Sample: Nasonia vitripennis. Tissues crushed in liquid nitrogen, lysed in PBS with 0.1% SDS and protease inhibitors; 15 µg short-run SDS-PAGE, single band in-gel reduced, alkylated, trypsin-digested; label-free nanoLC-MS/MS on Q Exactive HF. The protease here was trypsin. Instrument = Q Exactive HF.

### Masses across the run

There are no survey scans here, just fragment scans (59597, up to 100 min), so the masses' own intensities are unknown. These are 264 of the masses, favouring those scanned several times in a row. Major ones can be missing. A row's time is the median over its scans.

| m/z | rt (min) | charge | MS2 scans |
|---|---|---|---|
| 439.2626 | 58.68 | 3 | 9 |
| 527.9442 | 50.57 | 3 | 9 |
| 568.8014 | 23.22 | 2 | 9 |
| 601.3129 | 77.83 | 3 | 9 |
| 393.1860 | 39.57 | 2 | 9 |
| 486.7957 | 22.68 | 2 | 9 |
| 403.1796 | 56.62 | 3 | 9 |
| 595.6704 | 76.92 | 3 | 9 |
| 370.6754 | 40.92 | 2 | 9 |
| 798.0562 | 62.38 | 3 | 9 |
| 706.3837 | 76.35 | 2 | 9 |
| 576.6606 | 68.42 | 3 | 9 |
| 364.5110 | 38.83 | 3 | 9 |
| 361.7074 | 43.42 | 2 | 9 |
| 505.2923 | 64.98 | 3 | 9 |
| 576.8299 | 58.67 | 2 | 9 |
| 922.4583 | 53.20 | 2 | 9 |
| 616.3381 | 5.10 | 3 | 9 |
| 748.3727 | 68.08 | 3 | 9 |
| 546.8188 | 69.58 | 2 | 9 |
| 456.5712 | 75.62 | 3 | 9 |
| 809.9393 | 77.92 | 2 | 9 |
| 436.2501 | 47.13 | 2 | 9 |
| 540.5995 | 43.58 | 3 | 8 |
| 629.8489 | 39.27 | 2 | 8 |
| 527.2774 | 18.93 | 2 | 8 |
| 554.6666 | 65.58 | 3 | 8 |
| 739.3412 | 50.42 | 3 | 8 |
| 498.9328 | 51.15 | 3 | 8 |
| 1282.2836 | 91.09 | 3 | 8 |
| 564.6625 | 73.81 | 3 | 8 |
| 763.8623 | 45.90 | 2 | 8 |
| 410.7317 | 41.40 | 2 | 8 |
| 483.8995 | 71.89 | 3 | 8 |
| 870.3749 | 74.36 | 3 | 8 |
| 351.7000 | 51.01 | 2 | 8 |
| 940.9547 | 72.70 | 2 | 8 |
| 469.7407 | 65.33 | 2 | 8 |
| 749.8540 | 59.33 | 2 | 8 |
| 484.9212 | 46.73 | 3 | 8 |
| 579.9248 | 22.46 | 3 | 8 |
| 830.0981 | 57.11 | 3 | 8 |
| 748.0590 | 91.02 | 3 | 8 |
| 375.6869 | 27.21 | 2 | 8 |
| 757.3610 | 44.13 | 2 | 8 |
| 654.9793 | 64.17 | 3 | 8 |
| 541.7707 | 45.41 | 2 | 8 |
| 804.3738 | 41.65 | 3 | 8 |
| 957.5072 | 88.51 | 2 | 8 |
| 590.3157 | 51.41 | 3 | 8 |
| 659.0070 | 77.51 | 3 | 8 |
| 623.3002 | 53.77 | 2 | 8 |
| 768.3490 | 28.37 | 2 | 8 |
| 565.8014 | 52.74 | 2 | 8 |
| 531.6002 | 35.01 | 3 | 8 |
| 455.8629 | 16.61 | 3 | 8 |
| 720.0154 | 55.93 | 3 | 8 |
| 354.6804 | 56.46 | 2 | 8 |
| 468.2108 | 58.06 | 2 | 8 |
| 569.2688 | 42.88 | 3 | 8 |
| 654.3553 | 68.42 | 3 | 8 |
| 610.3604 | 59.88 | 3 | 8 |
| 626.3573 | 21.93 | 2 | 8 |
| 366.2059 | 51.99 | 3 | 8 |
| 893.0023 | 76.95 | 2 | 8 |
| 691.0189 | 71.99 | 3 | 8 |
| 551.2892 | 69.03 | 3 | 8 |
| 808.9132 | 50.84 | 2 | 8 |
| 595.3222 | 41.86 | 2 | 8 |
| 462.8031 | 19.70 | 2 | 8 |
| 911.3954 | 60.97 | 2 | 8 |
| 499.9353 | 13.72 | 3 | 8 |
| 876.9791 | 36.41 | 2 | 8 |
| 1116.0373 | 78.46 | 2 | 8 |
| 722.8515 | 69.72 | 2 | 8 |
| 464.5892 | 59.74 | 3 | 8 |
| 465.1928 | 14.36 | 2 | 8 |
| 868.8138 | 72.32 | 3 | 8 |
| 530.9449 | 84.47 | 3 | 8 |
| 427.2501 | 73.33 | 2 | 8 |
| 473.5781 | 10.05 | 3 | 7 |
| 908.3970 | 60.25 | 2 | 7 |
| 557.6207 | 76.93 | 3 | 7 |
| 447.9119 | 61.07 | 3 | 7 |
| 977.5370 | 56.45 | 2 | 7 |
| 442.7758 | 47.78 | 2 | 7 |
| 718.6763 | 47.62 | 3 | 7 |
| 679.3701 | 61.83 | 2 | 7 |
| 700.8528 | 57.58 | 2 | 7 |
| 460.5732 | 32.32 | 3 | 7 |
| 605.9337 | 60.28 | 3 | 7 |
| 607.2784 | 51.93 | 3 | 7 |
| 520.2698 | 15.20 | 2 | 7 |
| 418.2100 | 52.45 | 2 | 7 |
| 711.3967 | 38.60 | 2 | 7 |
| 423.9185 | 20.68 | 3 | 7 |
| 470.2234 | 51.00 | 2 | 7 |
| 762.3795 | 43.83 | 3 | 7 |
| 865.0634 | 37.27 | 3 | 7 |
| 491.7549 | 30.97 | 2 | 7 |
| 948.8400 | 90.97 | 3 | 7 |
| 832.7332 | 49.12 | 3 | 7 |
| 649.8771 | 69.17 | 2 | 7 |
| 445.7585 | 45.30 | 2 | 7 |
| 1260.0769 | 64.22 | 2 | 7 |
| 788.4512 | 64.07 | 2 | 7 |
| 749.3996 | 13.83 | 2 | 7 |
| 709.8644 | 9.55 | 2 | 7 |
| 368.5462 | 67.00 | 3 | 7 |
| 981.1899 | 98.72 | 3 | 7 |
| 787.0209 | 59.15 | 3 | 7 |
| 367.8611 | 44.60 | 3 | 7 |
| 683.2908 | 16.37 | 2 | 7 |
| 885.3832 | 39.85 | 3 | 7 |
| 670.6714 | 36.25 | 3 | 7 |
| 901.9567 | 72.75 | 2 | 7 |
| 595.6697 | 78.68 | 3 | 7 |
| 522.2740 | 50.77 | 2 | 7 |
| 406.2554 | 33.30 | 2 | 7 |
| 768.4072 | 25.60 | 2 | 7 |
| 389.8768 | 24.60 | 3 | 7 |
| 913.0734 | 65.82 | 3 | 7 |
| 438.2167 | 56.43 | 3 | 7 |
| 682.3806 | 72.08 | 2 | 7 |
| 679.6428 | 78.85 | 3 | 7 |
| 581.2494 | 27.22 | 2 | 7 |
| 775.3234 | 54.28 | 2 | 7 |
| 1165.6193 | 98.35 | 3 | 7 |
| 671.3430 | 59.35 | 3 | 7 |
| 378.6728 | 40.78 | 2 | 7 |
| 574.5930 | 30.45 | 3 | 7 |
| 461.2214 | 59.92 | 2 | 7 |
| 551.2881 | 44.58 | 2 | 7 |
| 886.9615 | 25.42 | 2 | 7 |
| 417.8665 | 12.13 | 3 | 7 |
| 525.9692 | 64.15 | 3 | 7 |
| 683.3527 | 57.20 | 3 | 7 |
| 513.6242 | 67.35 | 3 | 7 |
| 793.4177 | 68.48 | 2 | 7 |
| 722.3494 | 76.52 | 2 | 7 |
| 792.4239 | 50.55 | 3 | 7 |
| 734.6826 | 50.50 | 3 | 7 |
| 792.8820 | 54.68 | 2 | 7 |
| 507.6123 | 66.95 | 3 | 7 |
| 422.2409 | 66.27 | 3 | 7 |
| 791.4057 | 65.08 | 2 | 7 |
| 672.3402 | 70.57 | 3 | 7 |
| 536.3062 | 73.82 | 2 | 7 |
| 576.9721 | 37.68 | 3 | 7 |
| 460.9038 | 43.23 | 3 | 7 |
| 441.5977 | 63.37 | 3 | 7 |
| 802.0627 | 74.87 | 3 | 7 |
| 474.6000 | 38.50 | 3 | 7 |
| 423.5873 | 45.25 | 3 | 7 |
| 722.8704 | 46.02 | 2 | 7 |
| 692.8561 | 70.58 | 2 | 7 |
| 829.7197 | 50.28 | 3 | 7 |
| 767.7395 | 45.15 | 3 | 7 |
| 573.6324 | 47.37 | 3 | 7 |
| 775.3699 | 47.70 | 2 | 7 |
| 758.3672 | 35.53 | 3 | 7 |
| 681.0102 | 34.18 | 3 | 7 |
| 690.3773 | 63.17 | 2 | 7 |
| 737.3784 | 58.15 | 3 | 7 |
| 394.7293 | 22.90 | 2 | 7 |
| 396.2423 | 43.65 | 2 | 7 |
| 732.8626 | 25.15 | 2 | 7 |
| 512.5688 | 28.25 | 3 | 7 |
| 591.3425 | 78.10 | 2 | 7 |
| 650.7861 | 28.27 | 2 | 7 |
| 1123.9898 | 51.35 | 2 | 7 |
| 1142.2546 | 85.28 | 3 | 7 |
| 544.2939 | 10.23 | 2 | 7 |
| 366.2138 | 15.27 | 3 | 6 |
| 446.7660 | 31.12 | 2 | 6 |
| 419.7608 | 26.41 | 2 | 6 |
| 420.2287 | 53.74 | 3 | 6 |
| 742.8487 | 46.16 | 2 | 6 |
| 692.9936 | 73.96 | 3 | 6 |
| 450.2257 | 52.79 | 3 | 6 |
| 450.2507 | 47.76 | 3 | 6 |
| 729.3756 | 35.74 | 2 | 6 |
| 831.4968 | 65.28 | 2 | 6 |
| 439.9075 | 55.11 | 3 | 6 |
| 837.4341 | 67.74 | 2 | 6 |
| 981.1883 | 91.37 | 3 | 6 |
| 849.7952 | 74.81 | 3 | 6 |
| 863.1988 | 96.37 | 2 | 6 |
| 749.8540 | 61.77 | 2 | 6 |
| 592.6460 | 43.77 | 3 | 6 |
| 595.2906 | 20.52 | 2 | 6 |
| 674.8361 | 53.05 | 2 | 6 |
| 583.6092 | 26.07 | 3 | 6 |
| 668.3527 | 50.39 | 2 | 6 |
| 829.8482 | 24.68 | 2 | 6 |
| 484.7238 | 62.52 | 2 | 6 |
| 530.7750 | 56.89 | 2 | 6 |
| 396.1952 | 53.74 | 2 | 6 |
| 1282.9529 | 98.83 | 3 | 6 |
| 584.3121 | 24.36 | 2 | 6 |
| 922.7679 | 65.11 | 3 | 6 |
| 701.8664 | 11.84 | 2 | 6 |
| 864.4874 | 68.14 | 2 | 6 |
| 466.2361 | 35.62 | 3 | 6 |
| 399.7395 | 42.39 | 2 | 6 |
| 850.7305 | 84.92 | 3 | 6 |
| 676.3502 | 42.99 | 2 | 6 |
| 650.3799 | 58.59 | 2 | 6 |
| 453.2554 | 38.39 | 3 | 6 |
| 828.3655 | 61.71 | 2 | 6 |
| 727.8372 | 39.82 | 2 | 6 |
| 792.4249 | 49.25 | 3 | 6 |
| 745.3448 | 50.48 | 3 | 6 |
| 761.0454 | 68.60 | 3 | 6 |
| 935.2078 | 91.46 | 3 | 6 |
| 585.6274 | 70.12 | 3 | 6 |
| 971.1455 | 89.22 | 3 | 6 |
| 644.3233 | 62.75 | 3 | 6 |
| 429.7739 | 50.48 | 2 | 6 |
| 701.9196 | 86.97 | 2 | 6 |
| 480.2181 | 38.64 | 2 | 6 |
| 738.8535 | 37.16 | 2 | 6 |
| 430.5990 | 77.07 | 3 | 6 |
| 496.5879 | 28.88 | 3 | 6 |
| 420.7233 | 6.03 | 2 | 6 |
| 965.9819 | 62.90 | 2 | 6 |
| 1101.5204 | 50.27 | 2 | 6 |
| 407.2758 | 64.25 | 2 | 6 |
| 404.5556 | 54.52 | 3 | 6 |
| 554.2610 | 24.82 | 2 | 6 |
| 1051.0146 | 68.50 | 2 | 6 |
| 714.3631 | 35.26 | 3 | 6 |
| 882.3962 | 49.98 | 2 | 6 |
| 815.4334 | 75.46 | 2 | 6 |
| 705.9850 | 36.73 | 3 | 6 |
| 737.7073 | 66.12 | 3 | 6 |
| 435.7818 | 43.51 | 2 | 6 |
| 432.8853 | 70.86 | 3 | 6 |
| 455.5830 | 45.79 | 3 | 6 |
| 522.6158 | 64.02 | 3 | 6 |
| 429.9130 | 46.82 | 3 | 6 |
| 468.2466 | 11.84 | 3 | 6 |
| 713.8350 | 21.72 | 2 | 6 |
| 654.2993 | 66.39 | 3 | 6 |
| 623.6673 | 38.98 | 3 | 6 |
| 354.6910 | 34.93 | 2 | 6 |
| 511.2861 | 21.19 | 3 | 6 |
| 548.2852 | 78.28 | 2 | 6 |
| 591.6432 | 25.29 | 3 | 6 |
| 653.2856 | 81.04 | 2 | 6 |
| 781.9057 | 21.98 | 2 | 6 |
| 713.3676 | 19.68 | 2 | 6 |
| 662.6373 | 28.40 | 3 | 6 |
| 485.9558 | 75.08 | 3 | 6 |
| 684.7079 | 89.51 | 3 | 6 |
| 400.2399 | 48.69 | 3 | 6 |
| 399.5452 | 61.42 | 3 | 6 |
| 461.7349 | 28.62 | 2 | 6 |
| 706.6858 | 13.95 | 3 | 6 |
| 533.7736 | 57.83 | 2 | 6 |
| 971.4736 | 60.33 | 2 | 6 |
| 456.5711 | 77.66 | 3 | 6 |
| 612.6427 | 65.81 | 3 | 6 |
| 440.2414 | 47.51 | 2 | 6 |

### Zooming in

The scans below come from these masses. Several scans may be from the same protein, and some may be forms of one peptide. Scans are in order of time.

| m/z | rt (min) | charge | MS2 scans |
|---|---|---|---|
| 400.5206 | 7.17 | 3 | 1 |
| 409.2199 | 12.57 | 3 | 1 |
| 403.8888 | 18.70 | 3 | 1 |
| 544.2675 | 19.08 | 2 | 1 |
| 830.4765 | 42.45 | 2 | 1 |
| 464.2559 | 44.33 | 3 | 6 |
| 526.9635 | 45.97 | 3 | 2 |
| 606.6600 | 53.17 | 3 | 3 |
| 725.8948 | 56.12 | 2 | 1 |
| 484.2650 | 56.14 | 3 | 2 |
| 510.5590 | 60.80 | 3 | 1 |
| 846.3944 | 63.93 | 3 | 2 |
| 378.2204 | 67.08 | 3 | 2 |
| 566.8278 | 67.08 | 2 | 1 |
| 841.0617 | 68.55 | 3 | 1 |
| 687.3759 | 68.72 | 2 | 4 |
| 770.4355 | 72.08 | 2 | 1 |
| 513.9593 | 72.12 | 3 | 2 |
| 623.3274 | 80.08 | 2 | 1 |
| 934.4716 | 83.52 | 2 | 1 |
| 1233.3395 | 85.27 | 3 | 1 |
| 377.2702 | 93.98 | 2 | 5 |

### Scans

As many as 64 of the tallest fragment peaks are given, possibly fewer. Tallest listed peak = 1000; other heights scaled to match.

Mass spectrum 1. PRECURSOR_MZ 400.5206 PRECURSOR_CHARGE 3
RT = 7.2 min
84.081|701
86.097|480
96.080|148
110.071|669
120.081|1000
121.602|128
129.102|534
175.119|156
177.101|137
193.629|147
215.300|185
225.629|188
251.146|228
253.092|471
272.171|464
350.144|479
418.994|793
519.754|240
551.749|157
Sequence: PDHLGDDM[Oxidation]RK - 0.90
Protein: 26S proteasome regulatory subunit 7 (100113655, A0A7M7G840)
Explained peaks: 84.08 (imm. K-NH3); 86.10 (imm. L/I); 110.07 (imm. H); 129.10 (y1-H2O); 193.63 (y3-CH4SO 2+); 225.63 (y3 2+); 350.14 (b3); 519.75 (y9-CH4SO 2+); 551.75 (y9 2+)

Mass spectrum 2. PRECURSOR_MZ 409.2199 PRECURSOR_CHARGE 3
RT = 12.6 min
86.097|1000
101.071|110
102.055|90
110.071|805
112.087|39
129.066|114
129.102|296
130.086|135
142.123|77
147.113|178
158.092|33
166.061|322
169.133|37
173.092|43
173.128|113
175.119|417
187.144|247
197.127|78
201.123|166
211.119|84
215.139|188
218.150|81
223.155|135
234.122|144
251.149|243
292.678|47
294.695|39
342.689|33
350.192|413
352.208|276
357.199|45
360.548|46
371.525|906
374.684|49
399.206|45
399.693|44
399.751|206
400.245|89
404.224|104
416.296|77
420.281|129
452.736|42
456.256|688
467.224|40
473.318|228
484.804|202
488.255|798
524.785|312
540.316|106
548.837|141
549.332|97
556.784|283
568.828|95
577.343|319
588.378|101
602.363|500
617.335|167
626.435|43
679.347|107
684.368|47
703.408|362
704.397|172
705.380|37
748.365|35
Sequence: IHARPM[Oxidation]SIER - 0.99
Protein: 26S proteasome regulatory subunit 7 (100113655, A0A7M7G840)
Explained peaks: 86.10 (imm. L/I); 102.06 (imm. E); 110.07 (imm. H); 112.09 (imm. R-NH3); 158.09 (y1-NH3); 175.12 (y1); 223.16 (a2); 251.15 (b2); 342.69 (y6-CH4SO 2+); 371.53 (y9 3+); 374.68 (y6 2+); 452.74 (y7 2+); 456.26 (y8-CH4SO 2+); 488.26 (y8 2+); 524.79 (y9-CH4SO 2+); 556.78 (y9 2+); 684.37 (y6-CH4SO); 748.37 (y6)
Looks chimeric with: LTEGLRK, charge 2, m/z 408.75; its peaks: 147.11 (y1); 215.14 (b2); 416.30 (y3); 473.32 (y4); 602.36 (y5); 703.41 (y6)

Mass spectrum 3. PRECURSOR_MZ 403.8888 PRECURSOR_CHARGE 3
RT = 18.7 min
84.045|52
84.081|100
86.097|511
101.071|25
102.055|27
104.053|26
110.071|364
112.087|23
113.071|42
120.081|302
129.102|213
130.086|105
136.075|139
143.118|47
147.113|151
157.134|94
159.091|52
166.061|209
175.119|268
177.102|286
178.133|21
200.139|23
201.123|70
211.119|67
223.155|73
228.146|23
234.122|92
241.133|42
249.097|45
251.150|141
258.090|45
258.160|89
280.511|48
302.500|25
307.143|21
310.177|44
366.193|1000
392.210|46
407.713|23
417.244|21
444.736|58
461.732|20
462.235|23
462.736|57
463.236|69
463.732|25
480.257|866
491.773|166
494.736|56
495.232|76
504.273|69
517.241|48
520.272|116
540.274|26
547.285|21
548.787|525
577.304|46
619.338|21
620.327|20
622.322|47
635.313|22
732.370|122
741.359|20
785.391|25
Relative to scan 2, this peptide measures about 15.99 Da lighter. The peaks in common include scan 2's b2 and y1. Shifted by that mass, divided by the ion's charge: scan 2's y6 to 732.37, y7 2+ to 444.74, y8 2+ to 480.26, y9 2+ to 548.79, y9 3+ to 366.19.
Sequence: IHARPMSIER - 0.99
Protein: 26S proteasome regulatory subunit 7 (100113655, A0A7M7G840)
Explained peaks: 84.05 (imm. E-H2O); 86.10 (imm. L/I); 102.06 (imm. E); 104.05 (imm. M); 110.07 (imm. H); 112.09 (imm. R-NH3); 175.12 (y1); 201.12 (int. SI); 223.16 (a2); 228.15 (int. AR); 251.15 (b2); 366.19 (y9 3+); 417.24 (y3); 444.74 (y7 2+); 480.26 (y8 2+); 504.27 (y4); 540.27 (y9-NH3 2+); 548.79 (y9 2+); 635.31 (y5); 732.37 (y6)

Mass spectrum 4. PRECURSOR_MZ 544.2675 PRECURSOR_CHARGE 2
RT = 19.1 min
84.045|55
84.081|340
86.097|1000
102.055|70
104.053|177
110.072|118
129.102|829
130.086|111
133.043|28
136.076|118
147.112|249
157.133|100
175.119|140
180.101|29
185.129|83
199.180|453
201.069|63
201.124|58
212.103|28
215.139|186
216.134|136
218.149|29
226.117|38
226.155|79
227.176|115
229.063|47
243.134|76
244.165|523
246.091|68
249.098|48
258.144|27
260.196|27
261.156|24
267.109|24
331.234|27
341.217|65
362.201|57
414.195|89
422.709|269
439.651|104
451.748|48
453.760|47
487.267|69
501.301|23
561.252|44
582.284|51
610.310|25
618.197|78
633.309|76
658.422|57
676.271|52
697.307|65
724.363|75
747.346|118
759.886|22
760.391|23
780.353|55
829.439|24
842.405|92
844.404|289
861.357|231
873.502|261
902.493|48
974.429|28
Sequence: IINADSDDPK - 0.99
Protein: 26S proteasome regulatory subunit 7 (100113655, A0A7M7G840)
Explained peaks: 84.08 (imm. K-NH3); 86.10 (imm. L/I); 129.10 (y1-H2O); 130.09 (y1-NH3); 147.11 (y1); 199.18 (a2); 226.16 (y2-H2O); 227.18 (b2); 244.17 (y2); 341.22 (b3); 414.20 (int. INAD); 561.25 (y5); 676.27 (y6); 861.36 (y8); 974.43 (y9)

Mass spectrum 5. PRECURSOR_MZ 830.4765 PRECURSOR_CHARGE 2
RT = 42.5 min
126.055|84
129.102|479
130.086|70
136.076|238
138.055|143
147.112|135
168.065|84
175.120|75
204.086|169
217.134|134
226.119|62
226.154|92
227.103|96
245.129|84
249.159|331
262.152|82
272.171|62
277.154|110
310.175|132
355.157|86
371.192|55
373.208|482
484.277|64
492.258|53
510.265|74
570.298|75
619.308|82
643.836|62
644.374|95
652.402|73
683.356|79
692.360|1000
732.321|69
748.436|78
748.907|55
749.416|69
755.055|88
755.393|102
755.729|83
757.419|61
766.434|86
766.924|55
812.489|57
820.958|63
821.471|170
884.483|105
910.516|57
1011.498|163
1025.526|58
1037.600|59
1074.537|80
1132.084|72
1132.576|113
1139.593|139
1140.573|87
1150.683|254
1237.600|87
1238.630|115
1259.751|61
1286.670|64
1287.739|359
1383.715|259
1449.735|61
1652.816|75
Sequence: LREVVETPLLHPEK - 0.90
Protein: 26S proteasome regulatory subunit 7 (100113655, A0A7M7G840)
Explained peaks: 129.10 (y1-H2O); 130.09 (y1-NH3); 147.11 (y1); 373.21 (y3); 492.26 (y4-H2O); 510.27 (y4); 644.37 (b11 2+); 748.91 (b13-NH3 2+); 757.42 (b13 2+); 821.47 (parent-H2O 2+); 1037.60 (b9); 1150.68 (b10); 1259.75 (a11); 1287.74 (b11)
Looks chimeric with: YLPFKEDDKTLYK, charge 2, m/z 830.43; its peaks: 277.15 (b2); 310.18 (y2); 652.40 (y5); 1011.50 (y8); 1139.59 (y9); 1237.60 (b10); 1383.72 (y11)

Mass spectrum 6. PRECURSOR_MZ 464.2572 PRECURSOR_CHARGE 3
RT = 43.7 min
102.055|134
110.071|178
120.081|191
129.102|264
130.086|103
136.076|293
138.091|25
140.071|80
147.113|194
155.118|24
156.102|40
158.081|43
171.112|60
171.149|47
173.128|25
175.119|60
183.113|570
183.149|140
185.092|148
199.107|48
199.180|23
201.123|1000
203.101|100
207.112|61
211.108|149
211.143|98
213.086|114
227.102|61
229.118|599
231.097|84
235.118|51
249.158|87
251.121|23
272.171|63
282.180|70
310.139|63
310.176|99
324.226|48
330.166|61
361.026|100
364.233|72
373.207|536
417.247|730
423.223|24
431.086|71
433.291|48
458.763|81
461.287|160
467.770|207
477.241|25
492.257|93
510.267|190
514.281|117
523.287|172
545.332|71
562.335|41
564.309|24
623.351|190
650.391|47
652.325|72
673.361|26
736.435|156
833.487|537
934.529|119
Compared with scan 5, the neutral mass is about 269.19 Da lighter. Shared peaks include scan 5's y1, y3 and y4.
Sequence: EVVETPLLHPEK - 0.99
Protein: 26S proteasome regulatory subunit 7 (100113655, A0A7M7G840)
Explained peaks: 102.06 (a1); 110.07 (imm. H); 129.10 (y1-H2O); 130.09 (y1-NH3); 147.11 (y1); 171.11 (int. TP-CO); 183.15 (int. PL-CO); 199.11 (int. TP); 201.12 (a2); 203.10 (int. ET-CO); 211.11 (b2-H2O); 211.14 (int. PL); 213.09 (int. ET-H2O); 227.10 (int. PE); 229.12 (b2); 231.10 (int. ET); 235.12 (int. HP); 310.18 (b3-H2O); 324.23 (int. PLL); 330.17 (int. VET); 364.23 (int. LLH); 373.21 (y3); 417.25 (y7 2+); 458.76 (y8-H2O 2+); 461.29 (int. PLLH); 467.77 (y8 2+); 492.26 (y4-H2O); 510.27 (y4); 523.29 (y9-H2O 2+); 623.35 (y5); 736.44 (y6); 833.49 (y7); 934.53 (y8)

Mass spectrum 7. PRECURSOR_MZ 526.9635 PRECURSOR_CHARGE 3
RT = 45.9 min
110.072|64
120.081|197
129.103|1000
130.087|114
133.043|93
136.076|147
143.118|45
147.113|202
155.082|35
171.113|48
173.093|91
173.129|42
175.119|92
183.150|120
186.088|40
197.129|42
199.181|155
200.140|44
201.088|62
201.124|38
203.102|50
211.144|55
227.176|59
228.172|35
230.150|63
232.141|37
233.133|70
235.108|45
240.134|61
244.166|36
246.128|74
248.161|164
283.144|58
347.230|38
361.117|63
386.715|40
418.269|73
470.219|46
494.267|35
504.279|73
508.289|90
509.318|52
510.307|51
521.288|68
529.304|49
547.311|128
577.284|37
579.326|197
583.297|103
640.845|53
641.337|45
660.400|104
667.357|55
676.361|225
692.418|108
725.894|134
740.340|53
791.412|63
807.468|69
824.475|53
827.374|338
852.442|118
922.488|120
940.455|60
Sequence: KVATEKDFLEAVTK - 0.99
Protein: 26S proteasome regulatory subunit 7 (100113655, A0A7M7G840)
Explained peaks: 120.08 (imm. F); 129.10 (y1-H2O); 130.09 (y1-NH3); 147.11 (y1); 201.12 (y4-NH3 2+); 211.14 (b2-NH3); 228.17 (b2); 230.15 (y2-H2O); 248.16 (y2); 347.23 (y3); 386.72 (b7 2+); 418.27 (y4); 521.29 (parent-NH3 3+); 529.30 (b5); 547.31 (y5); 640.85 (y11 2+); 660.40 (y6); 667.36 (y12-H2O 2+); 676.36 (y12 2+); 725.89 (y13 2+); 807.47 (y7); 922.49 (y8)

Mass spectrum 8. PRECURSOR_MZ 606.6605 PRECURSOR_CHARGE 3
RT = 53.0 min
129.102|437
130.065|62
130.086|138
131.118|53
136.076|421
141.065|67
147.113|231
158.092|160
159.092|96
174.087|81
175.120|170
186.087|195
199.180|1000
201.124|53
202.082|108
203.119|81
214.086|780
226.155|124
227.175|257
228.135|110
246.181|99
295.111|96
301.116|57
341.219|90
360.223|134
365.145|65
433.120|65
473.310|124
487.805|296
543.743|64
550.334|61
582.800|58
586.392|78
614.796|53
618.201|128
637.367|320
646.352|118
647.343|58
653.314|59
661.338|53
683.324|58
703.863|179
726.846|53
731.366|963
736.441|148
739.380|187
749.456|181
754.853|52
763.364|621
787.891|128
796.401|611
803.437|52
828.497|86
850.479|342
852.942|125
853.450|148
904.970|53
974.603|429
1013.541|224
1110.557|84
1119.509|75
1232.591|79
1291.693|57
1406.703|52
Relative to scan 4, this peptide measures about 730.44 Da heavier. Shared peaks include scan 4's b2, b3 and y1. Moved by the same mass: scan 4's y2 to 974.60 (y8 here), y5 to 1291.69 (y11 here), y6 to 1406.70 (y12 here).
Sequence: IINADSDDPKYIINVK - 0.99
Protein: 26S proteasome regulatory subunit 7 (100113655, A0A7M7G840)
Explained peaks: 129.10 (y1-H2O); 130.09 (y1-NH3); 136.08 (imm. Y); 147.11 (y1); 158.09 (int. NA-CO); 186.09 (int. NA); 199.18 (a2); 226.16 (int. PK); 227.18 (b2); 228.14 (int. IN); 246.18 (y2); 301.12 (int. NAD); 341.22 (b3); 360.22 (y3); 433.12 (int. DSDD); 473.31 (y4); 487.81 (y8 2+); 586.39 (y5); 646.35 (y11 2+); 703.86 (y12 2+); 739.38 (y13 2+); 749.46 (y6); 787.89 (y14-NH3 2+); 796.40 (y14 2+); 852.94 (y15 2+); 853.45 (y15 2+ 13C); 974.60 (y8); 1232.59 (b11); 1291.69 (y11); 1406.70 (y12)

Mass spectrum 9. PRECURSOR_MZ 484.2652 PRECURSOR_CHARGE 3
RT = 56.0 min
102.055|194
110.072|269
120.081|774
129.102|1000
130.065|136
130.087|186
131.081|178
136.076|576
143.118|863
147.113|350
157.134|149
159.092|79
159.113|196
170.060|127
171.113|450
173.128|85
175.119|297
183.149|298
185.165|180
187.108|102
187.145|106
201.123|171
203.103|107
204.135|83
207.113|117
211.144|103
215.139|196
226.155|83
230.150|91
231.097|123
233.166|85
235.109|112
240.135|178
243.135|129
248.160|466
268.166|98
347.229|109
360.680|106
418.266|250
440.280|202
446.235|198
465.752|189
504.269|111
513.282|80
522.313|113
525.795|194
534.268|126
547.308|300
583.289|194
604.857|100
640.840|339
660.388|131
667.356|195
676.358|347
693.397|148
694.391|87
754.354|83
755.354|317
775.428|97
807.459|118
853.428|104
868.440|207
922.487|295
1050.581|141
Compared with scan 7, the neutral mass is about 128.09 Da lighter. Recurring here: scan 7's y3, y4, y5, y6, y7, y8, y11 2+ and y12 2+.
Sequence: VATEKDFLEAVTK - 0.99
Protein: 26S proteasome regulatory subunit 7 (100113655, A0A7M7G840)
Explained peaks: 102.06 (imm. E); 120.08 (imm. F); 129.10 (y1-H2O); 130.09 (y1-NH3); 143.12 (a2); 147.11 (y1); 171.11 (b2); 201.12 (y4-NH3 2+); 203.10 (int. TE-CO); 215.14 (int. LE-CO); 230.15 (y2-H2O); 231.10 (int. TE); 243.14 (int. LE); 248.16 (y2); 347.23 (y3); 418.27 (y4); 525.80 (y9 2+); 547.31 (y5); 640.84 (y11 2+); 660.39 (y6); 667.36 (y12-H2O 2+); 676.36 (y12 2+); 807.46 (y7); 922.49 (y8); 1050.58 (y9)

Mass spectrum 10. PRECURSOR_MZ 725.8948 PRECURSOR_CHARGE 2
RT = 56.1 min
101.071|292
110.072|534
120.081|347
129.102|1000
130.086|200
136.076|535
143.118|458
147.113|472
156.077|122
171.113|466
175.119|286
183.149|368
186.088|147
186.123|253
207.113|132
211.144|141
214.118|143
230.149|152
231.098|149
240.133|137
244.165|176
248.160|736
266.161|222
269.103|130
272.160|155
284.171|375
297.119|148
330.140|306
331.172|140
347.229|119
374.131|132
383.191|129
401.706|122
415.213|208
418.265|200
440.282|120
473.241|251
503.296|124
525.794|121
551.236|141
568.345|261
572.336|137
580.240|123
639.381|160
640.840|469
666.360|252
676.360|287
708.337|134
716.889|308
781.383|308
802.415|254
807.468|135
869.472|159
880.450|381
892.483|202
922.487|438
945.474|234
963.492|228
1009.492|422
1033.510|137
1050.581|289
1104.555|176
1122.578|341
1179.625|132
Same neutral mass as scan 9, at another charge and at about the same time. The peaks in common include scan 9's y3, y4, y7, y8, y9, y9 2+, y11 2+ and y12 2+.
Sequence: VATEKDFLEAVTK - 0.99
Protein: 26S proteasome regulatory subunit 7 (100113655, A0A7M7G840)
Explained peaks: 120.08 (imm. F); 129.10 (y1-H2O); 130.09 (y1-NH3); 143.12 (a2); 147.11 (y1); 171.11 (b2); 230.15 (y2-H2O); 244.17 (a3); 248.16 (y2); 272.16 (b3); 347.23 (y3); 383.19 (b4-H2O); 418.27 (y4); 525.79 (y9 2+); 640.84 (y11 2+); 676.36 (y12 2+); 716.89 (parent-H2O 2+); 807.47 (y7); 922.49 (y8); 1033.51 (b9); 1050.58 (y9); 1104.56 (b10); 1179.63 (y10)

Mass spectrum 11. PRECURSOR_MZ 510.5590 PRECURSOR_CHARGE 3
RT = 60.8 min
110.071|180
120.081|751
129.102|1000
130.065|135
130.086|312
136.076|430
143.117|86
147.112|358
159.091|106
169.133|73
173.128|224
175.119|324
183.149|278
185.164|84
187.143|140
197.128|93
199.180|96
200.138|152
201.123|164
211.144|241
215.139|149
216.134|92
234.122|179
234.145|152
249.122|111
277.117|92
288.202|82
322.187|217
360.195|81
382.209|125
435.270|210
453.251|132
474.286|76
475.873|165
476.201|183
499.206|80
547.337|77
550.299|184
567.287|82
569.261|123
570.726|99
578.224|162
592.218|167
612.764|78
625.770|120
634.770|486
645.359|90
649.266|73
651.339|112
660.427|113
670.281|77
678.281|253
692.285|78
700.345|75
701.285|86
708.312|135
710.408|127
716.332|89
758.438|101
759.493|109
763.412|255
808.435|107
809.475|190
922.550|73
Sequence: no confident match

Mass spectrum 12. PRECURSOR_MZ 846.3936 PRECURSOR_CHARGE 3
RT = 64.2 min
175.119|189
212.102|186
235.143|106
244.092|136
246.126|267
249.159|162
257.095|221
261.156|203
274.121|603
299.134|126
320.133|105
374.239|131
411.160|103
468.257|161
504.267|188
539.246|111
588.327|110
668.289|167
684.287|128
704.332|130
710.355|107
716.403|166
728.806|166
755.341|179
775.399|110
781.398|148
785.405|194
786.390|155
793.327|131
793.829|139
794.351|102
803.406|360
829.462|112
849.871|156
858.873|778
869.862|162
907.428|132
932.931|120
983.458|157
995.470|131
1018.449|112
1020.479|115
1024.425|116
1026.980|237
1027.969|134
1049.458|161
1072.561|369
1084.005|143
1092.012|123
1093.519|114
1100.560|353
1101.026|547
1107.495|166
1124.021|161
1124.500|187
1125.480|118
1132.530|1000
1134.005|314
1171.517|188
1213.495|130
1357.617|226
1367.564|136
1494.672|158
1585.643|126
Sequence: LC[Carbamidomethyl]PNSTGAEIHSVC[Carbamidomethyl]TEAGM[Oxidation]FAIR - 0.99
Protein: 26S proteasome regulatory subunit 7 (100113655, A0A7M7G840)
Explained peaks: 175.12 (y1); 246.13 (a2); 274.12 (b2); 299.13 (int. PNS); 710.36 (y6); 781.40 (y7); 932.93 (y17 2+); 983.46 (y18 2+); 1018.45 (y19-NH3 2+); 1026.98 (y19 2+); 1084.01 (y20 2+); 1124.02 (y21-NH3 2+); 1125.48 (b21 2+); 1132.53 (y21 2+); 1171.52 (y10); 1357.62 (y12); 1494.67 (y13)

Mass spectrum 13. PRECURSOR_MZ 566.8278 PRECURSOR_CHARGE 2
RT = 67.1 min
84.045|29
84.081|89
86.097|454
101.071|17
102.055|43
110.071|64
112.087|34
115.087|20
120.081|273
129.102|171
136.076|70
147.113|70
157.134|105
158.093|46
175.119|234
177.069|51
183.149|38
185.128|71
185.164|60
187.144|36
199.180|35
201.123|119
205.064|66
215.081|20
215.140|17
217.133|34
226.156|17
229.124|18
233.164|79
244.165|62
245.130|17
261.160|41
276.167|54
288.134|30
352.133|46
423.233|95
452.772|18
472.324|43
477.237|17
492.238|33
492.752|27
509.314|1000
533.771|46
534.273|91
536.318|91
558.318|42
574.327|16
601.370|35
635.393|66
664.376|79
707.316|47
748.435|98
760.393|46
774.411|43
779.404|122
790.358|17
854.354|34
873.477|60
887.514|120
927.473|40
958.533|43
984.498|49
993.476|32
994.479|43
Sequence: DIRFELLAR - 0.99
Protein: 26S proteasome regulatory subunit 7 (100113655, A0A7M7G840)
Explained peaks: 84.05 (imm. E-H2O); 86.10 (imm. L/I); 102.06 (imm. E); 112.09 (imm. R-NH3); 120.08 (imm. F); 157.13 (int. LA-CO); 158.09 (y1-NH3); 175.12 (y1); 185.13 (int. LA); 201.12 (a2); 452.77 (y7 2+); 472.32 (y4); 509.31 (y8 2+); 558.32 (parent-NH3 2+); 601.37 (y5); 748.44 (y6); 774.41 (b6); 958.53 (b8)
Looks chimeric with: M[Oxidation]GFDQLFTR, charge 2, m/z 565.77; its peaks: 205.06 (b2); 276.17 (y2); 352.13 (b3); 423.23 (y3); 536.32 (y4); 664.38 (y5); 779.40 (y6)

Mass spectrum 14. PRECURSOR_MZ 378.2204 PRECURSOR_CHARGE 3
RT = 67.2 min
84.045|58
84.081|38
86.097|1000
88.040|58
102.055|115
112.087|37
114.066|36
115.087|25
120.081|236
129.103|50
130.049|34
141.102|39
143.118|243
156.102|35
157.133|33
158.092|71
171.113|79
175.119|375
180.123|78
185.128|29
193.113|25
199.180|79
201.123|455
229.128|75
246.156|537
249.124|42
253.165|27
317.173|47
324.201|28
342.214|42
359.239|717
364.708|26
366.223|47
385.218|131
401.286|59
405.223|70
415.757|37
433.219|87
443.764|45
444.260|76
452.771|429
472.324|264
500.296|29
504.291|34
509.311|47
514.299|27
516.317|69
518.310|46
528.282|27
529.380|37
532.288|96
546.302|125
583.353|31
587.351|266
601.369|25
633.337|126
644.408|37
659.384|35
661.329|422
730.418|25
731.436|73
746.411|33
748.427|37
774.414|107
Same neutral mass as scan 13, in a different charge state and at about the same time. Recurring here: that scan's b6, y1, y4, y5, y6, y7 2+ and y8 2+.
Sequence: DIRFELLAR - 0.99
Protein: 26S proteasome regulatory subunit 7 (100113655, A0A7M7G840)
Explained peaks: 84.05 (imm. E-H2O); 86.10 (imm. L/I); 88.04 (a1); 102.06 (imm. E); 112.09 (imm. R-NH3); 120.08 (imm. F); 157.13 (int. LA-CO); 158.09 (y1-NH3); 175.12 (y1); 180.12 (y3 2+); 185.13 (int. LA); 193.11 (b3 2+); 201.12 (a2); 229.13 (y2-NH3); 246.16 (y2); 342.21 (y3-NH3); 359.24 (y3); 385.22 (b3); 433.22 (int. RFE); 443.76 (y7-H2O 2+); 452.77 (y7 2+); 472.32 (y4); 504.29 (a4); 509.31 (y8 2+); 532.29 (b4); 546.30 (int. IRFE); 583.35 (y5-H2O); 601.37 (y5); 633.34 (a5); 661.33 (b5); 730.42 (y6-H2O); 748.43 (y6); 774.41 (b6)

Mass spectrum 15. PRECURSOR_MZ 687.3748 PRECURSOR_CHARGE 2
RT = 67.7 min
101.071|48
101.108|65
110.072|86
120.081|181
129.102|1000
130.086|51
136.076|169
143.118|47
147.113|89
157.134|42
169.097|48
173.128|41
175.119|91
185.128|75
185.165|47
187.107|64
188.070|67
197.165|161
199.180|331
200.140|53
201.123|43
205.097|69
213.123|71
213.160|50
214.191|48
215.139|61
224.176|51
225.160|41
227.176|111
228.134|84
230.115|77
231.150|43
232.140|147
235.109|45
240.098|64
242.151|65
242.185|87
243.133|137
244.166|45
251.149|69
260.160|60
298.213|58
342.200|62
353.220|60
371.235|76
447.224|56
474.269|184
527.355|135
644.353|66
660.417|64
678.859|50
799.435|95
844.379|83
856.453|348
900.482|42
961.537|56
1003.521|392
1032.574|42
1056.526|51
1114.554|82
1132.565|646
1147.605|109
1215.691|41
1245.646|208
Sequence: KIEFGLPDLEGR - 0.99
Protein: 26S proteasome regulatory subunit 7 (100113655, A0A7M7G840)
Explained peaks: 101.11 (a1); 120.08 (imm. F); 175.12 (y1); 205.10 (int. FG); 214.19 (a2); 215.14 (int. IE-CO); 224.18 (b2-H2O); 225.16 (b2-NH3); 232.14 (y2); 242.19 (b2); 243.13 (int. IE); 353.22 (b3-H2O); 447.22 (int. IEFG); 474.27 (y4); 678.86 (parent-NH3 2+); 799.44 (y7); 856.45 (y8); 900.48 (b8); 1003.52 (y9); 1114.55 (y10-H2O); 1132.57 (y10); 1245.65 (y11)

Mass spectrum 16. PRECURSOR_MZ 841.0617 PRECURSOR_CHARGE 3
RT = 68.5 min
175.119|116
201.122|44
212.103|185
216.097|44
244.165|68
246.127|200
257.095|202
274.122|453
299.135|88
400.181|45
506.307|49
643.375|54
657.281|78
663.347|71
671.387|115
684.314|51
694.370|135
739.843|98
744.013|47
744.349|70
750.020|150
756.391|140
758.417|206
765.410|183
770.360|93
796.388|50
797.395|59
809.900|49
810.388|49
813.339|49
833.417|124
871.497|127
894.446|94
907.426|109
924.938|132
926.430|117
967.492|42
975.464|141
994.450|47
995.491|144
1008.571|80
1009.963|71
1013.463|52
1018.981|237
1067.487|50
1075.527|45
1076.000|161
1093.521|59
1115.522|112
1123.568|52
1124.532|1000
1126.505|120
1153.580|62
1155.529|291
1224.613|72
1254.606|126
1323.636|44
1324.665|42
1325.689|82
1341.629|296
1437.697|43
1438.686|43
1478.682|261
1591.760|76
Compared with scan 12, the neutral mass is about 16.00 Da lighter. Recurring here: scan 12's b2 and y1. Moved by the same mass: scan 12's y6 to 694.37, y7 to 765.41, y10 to 1155.53, y12 to 1341.63, y13 to 1478.68.
Sequence: LC[Carbamidomethyl]PNSTGAEIHSVC[Carbamidomethyl]TEAGMFAIR - 0.99
Protein: 26S proteasome regulatory subunit 7 (100113655, A0A7M7G840)
Explained peaks: 175.12 (y1); 212.10 (int. PN); 246.13 (a2); 274.12 (b2); 299.14 (int. PNS); 400.18 (int. PNST); 506.31 (y4); 694.37 (y6); 739.84 (y13 2+); 750.02 (y21 3+); 765.41 (y7); 796.39 (y14 2+); 894.45 (y8); 924.94 (y17 2+); 975.46 (y18 2+); 995.49 (y9); 1009.96 (y19-H2O 2+); 1018.98 (y19 2+); 1067.49 (y20-NH3 2+); 1076.00 (y20 2+); 1115.52 (y21-H2O 2+); 1124.53 (y21 2+); 1155.53 (y10); 1254.61 (y11); 1341.63 (y12); 1478.68 (y13); 1591.76 (y14)

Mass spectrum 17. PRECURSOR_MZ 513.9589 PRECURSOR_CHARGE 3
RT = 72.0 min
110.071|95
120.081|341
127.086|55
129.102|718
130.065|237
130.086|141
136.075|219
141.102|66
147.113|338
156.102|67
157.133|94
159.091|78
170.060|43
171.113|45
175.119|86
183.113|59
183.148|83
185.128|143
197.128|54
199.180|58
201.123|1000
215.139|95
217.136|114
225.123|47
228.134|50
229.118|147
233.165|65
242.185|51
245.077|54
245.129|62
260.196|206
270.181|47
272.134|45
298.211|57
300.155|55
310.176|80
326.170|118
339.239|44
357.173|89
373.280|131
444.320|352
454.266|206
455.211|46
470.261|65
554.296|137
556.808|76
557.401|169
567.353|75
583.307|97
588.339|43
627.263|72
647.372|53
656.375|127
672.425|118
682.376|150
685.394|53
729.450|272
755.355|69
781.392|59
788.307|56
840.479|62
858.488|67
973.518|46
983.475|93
Sequence: DIKPLDEGDIALLK - 0.99
Protein: 26S proteasome regulatory subunit 7 (100113655, A0A7M7G840)
Explained peaks: 129.10 (y1-H2O); 130.09 (y1-NH3); 147.11 (y1); 157.13 (int. IA-CO); 185.13 (int. IA); 201.12 (a2); 229.12 (b2); 242.19 (y2-H2O); 245.08 (int. DE); 260.20 (y2); 298.21 (int. IAL); 300.16 (int. DIA); 326.17 (int. PLD); 339.24 (int. IKP); 357.17 (int. GDIA); 373.28 (y3); 444.32 (y4); 454.27 (b4); 455.21 (int. PLDE); 557.40 (y5); 567.35 (b5); 627.26 (int. PLDEGD); 647.37 (y12-H2O 2+); 656.38 (y12 2+); 672.43 (y6); 682.38 (b6); 729.45 (y7); 840.48 (y8-H2O); 858.49 (y8); 973.52 (y9); 983.48 (b9)

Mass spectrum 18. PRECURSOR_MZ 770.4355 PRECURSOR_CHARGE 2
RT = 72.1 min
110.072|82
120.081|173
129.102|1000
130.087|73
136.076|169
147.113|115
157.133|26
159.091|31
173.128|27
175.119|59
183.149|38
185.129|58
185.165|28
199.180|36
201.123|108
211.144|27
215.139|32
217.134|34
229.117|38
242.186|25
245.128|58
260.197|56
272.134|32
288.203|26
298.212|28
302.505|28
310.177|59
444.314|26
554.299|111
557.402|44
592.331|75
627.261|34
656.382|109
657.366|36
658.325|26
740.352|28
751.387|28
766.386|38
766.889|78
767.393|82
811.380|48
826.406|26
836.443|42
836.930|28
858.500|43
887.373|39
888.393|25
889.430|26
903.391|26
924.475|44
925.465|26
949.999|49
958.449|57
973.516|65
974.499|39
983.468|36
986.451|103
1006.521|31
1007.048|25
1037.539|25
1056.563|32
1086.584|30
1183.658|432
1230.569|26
The same neutral mass as scan 17, in a different charge state and at about the same time. Recurring here: scan 17's b9, y1, y2, y4, y5, y8, y9 and y12 2+.
Sequence: DIKPLDEGDIALLK - 0.99
Protein: 26S proteasome regulatory subunit 7 (100113655, A0A7M7G840)
Explained peaks: 129.10 (y1-H2O); 130.09 (y1-NH3); 147.11 (y1); 201.12 (a2); 229.12 (b2); 242.19 (y2-H2O); 260.20 (y2); 298.21 (int. IAL); 444.31 (y4); 557.40 (y5); 592.33 (y11 2+); 627.26 (int. PLDEGD); 656.38 (y12 2+); 858.50 (y8); 973.52 (y9); 983.47 (b9); 1183.66 (y11)

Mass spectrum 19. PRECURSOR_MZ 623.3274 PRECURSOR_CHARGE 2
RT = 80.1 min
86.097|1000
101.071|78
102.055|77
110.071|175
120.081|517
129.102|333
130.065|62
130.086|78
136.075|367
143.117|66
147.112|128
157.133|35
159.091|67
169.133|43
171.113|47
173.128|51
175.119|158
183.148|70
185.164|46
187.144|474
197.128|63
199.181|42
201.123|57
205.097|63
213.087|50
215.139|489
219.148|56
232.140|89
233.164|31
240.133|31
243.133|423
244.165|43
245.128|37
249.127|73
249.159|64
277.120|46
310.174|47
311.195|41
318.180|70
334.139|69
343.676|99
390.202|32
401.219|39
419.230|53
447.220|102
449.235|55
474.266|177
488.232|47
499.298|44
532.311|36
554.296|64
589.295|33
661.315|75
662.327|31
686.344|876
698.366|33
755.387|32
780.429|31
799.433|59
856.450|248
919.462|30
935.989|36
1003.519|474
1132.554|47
Against scan 15, the neutral mass is about 128.09 Da lighter. The peaks in common include that scan's y1, y2, y4, y7, y8, y9 and y10.
Sequence: IEFGLPDLEGR - 0.99
Protein: 26S proteasome regulatory subunit 7 (100113655, A0A7M7G840)
Explained peaks: 86.10 (imm. L/I); 102.06 (imm. E); 120.08 (imm. F); 143.12 (int. GL-CO); 171.11 (int. GL); 175.12 (y1); 205.10 (int. FG); 213.09 (int. PD); 215.14 (a2); 232.14 (y2); 243.13 (b2); 277.12 (int. EF); 318.18 (int. FGL); 334.14 (int. EFG); 343.68 (y6 2+); 390.20 (b3); 419.23 (a4); 447.22 (b4); 474.27 (y4); 589.30 (y5); 686.34 (y6); 799.43 (y7); 856.45 (y8); 1003.52 (y9); 1132.55 (y10)

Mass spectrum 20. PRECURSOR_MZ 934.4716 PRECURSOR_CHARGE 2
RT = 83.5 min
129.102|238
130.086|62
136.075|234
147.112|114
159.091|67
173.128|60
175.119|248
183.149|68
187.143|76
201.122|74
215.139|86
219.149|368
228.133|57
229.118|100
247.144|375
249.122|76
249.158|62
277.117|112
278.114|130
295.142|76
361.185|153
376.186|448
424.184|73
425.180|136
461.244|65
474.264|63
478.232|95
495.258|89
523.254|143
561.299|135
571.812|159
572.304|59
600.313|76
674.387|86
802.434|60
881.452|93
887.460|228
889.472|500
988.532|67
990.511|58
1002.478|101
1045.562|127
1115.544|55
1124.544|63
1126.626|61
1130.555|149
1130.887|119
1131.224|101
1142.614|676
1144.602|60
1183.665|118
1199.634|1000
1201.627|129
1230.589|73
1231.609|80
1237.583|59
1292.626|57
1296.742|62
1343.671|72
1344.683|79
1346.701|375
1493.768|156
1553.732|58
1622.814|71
Sequence: YNFVIDLDPTLDGTQR with an M+1 precursor - 0.90
Protein: ARID domain-containing protein (100115059, A0A7M7HDW0)
Explained peaks: 136.08 (imm. Y); 175.12 (y1); 278.11 (b2); 425.18 (b3); 461.24 (y4); 887.46 (y8); 1002.48 (y9); 1230.59 (y11); 1343.67 (y12); 1344.68 (y12 13C)

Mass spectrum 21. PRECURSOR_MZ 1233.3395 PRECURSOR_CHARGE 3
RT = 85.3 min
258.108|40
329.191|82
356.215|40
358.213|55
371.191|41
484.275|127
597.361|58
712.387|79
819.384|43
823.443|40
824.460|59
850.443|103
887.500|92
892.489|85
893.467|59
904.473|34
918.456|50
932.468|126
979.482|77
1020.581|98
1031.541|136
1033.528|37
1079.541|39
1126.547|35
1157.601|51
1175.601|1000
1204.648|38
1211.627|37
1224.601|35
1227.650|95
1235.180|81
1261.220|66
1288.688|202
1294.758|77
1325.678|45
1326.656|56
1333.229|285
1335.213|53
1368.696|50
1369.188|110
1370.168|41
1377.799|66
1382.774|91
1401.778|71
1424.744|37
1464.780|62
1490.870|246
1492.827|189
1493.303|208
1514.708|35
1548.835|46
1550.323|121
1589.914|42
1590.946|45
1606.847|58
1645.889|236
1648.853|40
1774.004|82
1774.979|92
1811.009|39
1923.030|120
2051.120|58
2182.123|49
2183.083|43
Sequence: unknown

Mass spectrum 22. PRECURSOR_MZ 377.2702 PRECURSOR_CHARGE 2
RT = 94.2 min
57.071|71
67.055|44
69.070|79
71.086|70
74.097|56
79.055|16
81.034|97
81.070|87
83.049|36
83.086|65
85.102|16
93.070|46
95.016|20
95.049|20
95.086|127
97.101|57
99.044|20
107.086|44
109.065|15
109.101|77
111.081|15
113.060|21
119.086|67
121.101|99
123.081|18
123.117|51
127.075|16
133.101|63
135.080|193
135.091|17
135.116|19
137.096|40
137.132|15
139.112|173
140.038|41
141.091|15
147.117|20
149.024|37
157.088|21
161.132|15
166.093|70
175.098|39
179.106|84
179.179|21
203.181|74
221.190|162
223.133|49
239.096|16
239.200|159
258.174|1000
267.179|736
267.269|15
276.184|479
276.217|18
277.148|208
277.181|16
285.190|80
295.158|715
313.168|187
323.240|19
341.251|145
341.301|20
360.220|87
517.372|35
Sequence: unidentified

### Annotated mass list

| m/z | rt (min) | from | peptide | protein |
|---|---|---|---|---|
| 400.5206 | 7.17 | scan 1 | PDHLGDDM[Oxidation]RK | 26S proteasome regulatory subunit 7 (A0A7M7G840) |
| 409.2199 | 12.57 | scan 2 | IHARPM[Oxidation]SIER | 26S proteasome regulatory subunit 7 (A0A7M7G840) |
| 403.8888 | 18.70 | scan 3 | IHARPMSIER | 26S proteasome regulatory subunit 7 (A0A7M7G840) |
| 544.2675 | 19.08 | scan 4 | IINADSDDPK | 26S proteasome regulatory subunit 7 (A0A7M7G840) |
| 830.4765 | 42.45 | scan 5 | LREVVETPLLHPEK | 26S proteasome regulatory subunit 7 (A0A7M7G840) |
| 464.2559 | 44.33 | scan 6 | EVVETPLLHPEK | 26S proteasome regulatory subunit 7 (A0A7M7G840) |
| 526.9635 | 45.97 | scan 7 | KVATEKDFLEAVTK | 26S proteasome regulatory subunit 7 (A0A7M7G840) |
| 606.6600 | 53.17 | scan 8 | IINADSDDPKYIINVK | 26S proteasome regulatory subunit 7 (A0A7M7G840) |
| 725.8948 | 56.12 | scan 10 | VATEKDFLEAVTK | 26S proteasome regulatory subunit 7 (A0A7M7G840) |
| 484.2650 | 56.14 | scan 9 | VATEKDFLEAVTK | 26S proteasome regulatory subunit 7 (A0A7M7G840) |
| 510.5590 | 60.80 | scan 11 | unknown | - |
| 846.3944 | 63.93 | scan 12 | LC[Carbamidomethyl]PNSTGAEIHSVC[Carbamidomethyl]TEAGM[Oxidation]FAIR | 26S proteasome regulatory subunit 7 (A0A7M7G840) |
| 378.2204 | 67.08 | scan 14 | DIRFELLAR | 26S proteasome regulatory subunit 7 (A0A7M7G840) |
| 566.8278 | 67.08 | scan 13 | DIRFELLAR | 26S proteasome regulatory subunit 7 (A0A7M7G840) |
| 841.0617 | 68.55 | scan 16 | LC[Carbamidomethyl]PNSTGAEIHSVC[Carbamidomethyl]TEAGMFAIR | 26S proteasome regulatory subunit 7 (A0A7M7G840) |
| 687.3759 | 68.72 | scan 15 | KIEFGLPDLEGR | 26S proteasome regulatory subunit 7 (A0A7M7G840) |
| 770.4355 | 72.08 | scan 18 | DIKPLDEGDIALLK | 26S proteasome regulatory subunit 7 (A0A7M7G840) |
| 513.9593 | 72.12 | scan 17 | DIKPLDEGDIALLK | 26S proteasome regulatory subunit 7 (A0A7M7G840) |
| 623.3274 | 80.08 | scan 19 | IEFGLPDLEGR | 26S proteasome regulatory subunit 7 (A0A7M7G840) |
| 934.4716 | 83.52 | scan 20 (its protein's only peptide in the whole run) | YNFVIDLDPTLDGTQR with an M+1 precursor | ARID domain-containing protein (A0A7M7HDW0) (rests on one peptide) |
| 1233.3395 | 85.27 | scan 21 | unknown | - |
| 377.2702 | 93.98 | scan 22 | unknown | - |

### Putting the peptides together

- Scans 1, 2, 3, 4, 5, 6, 7, 8, 9, 10, 12, 13, 14, 15, 16, 17, 18 and 19: 13 peptides of 26S proteasome regulatory subunit 7 (100113655, A0A7M7G840). These scans cover residues 2-11, 22-35, 102-117, 188-201, 341-352, 358-399 and 403-416 of its 434 residues.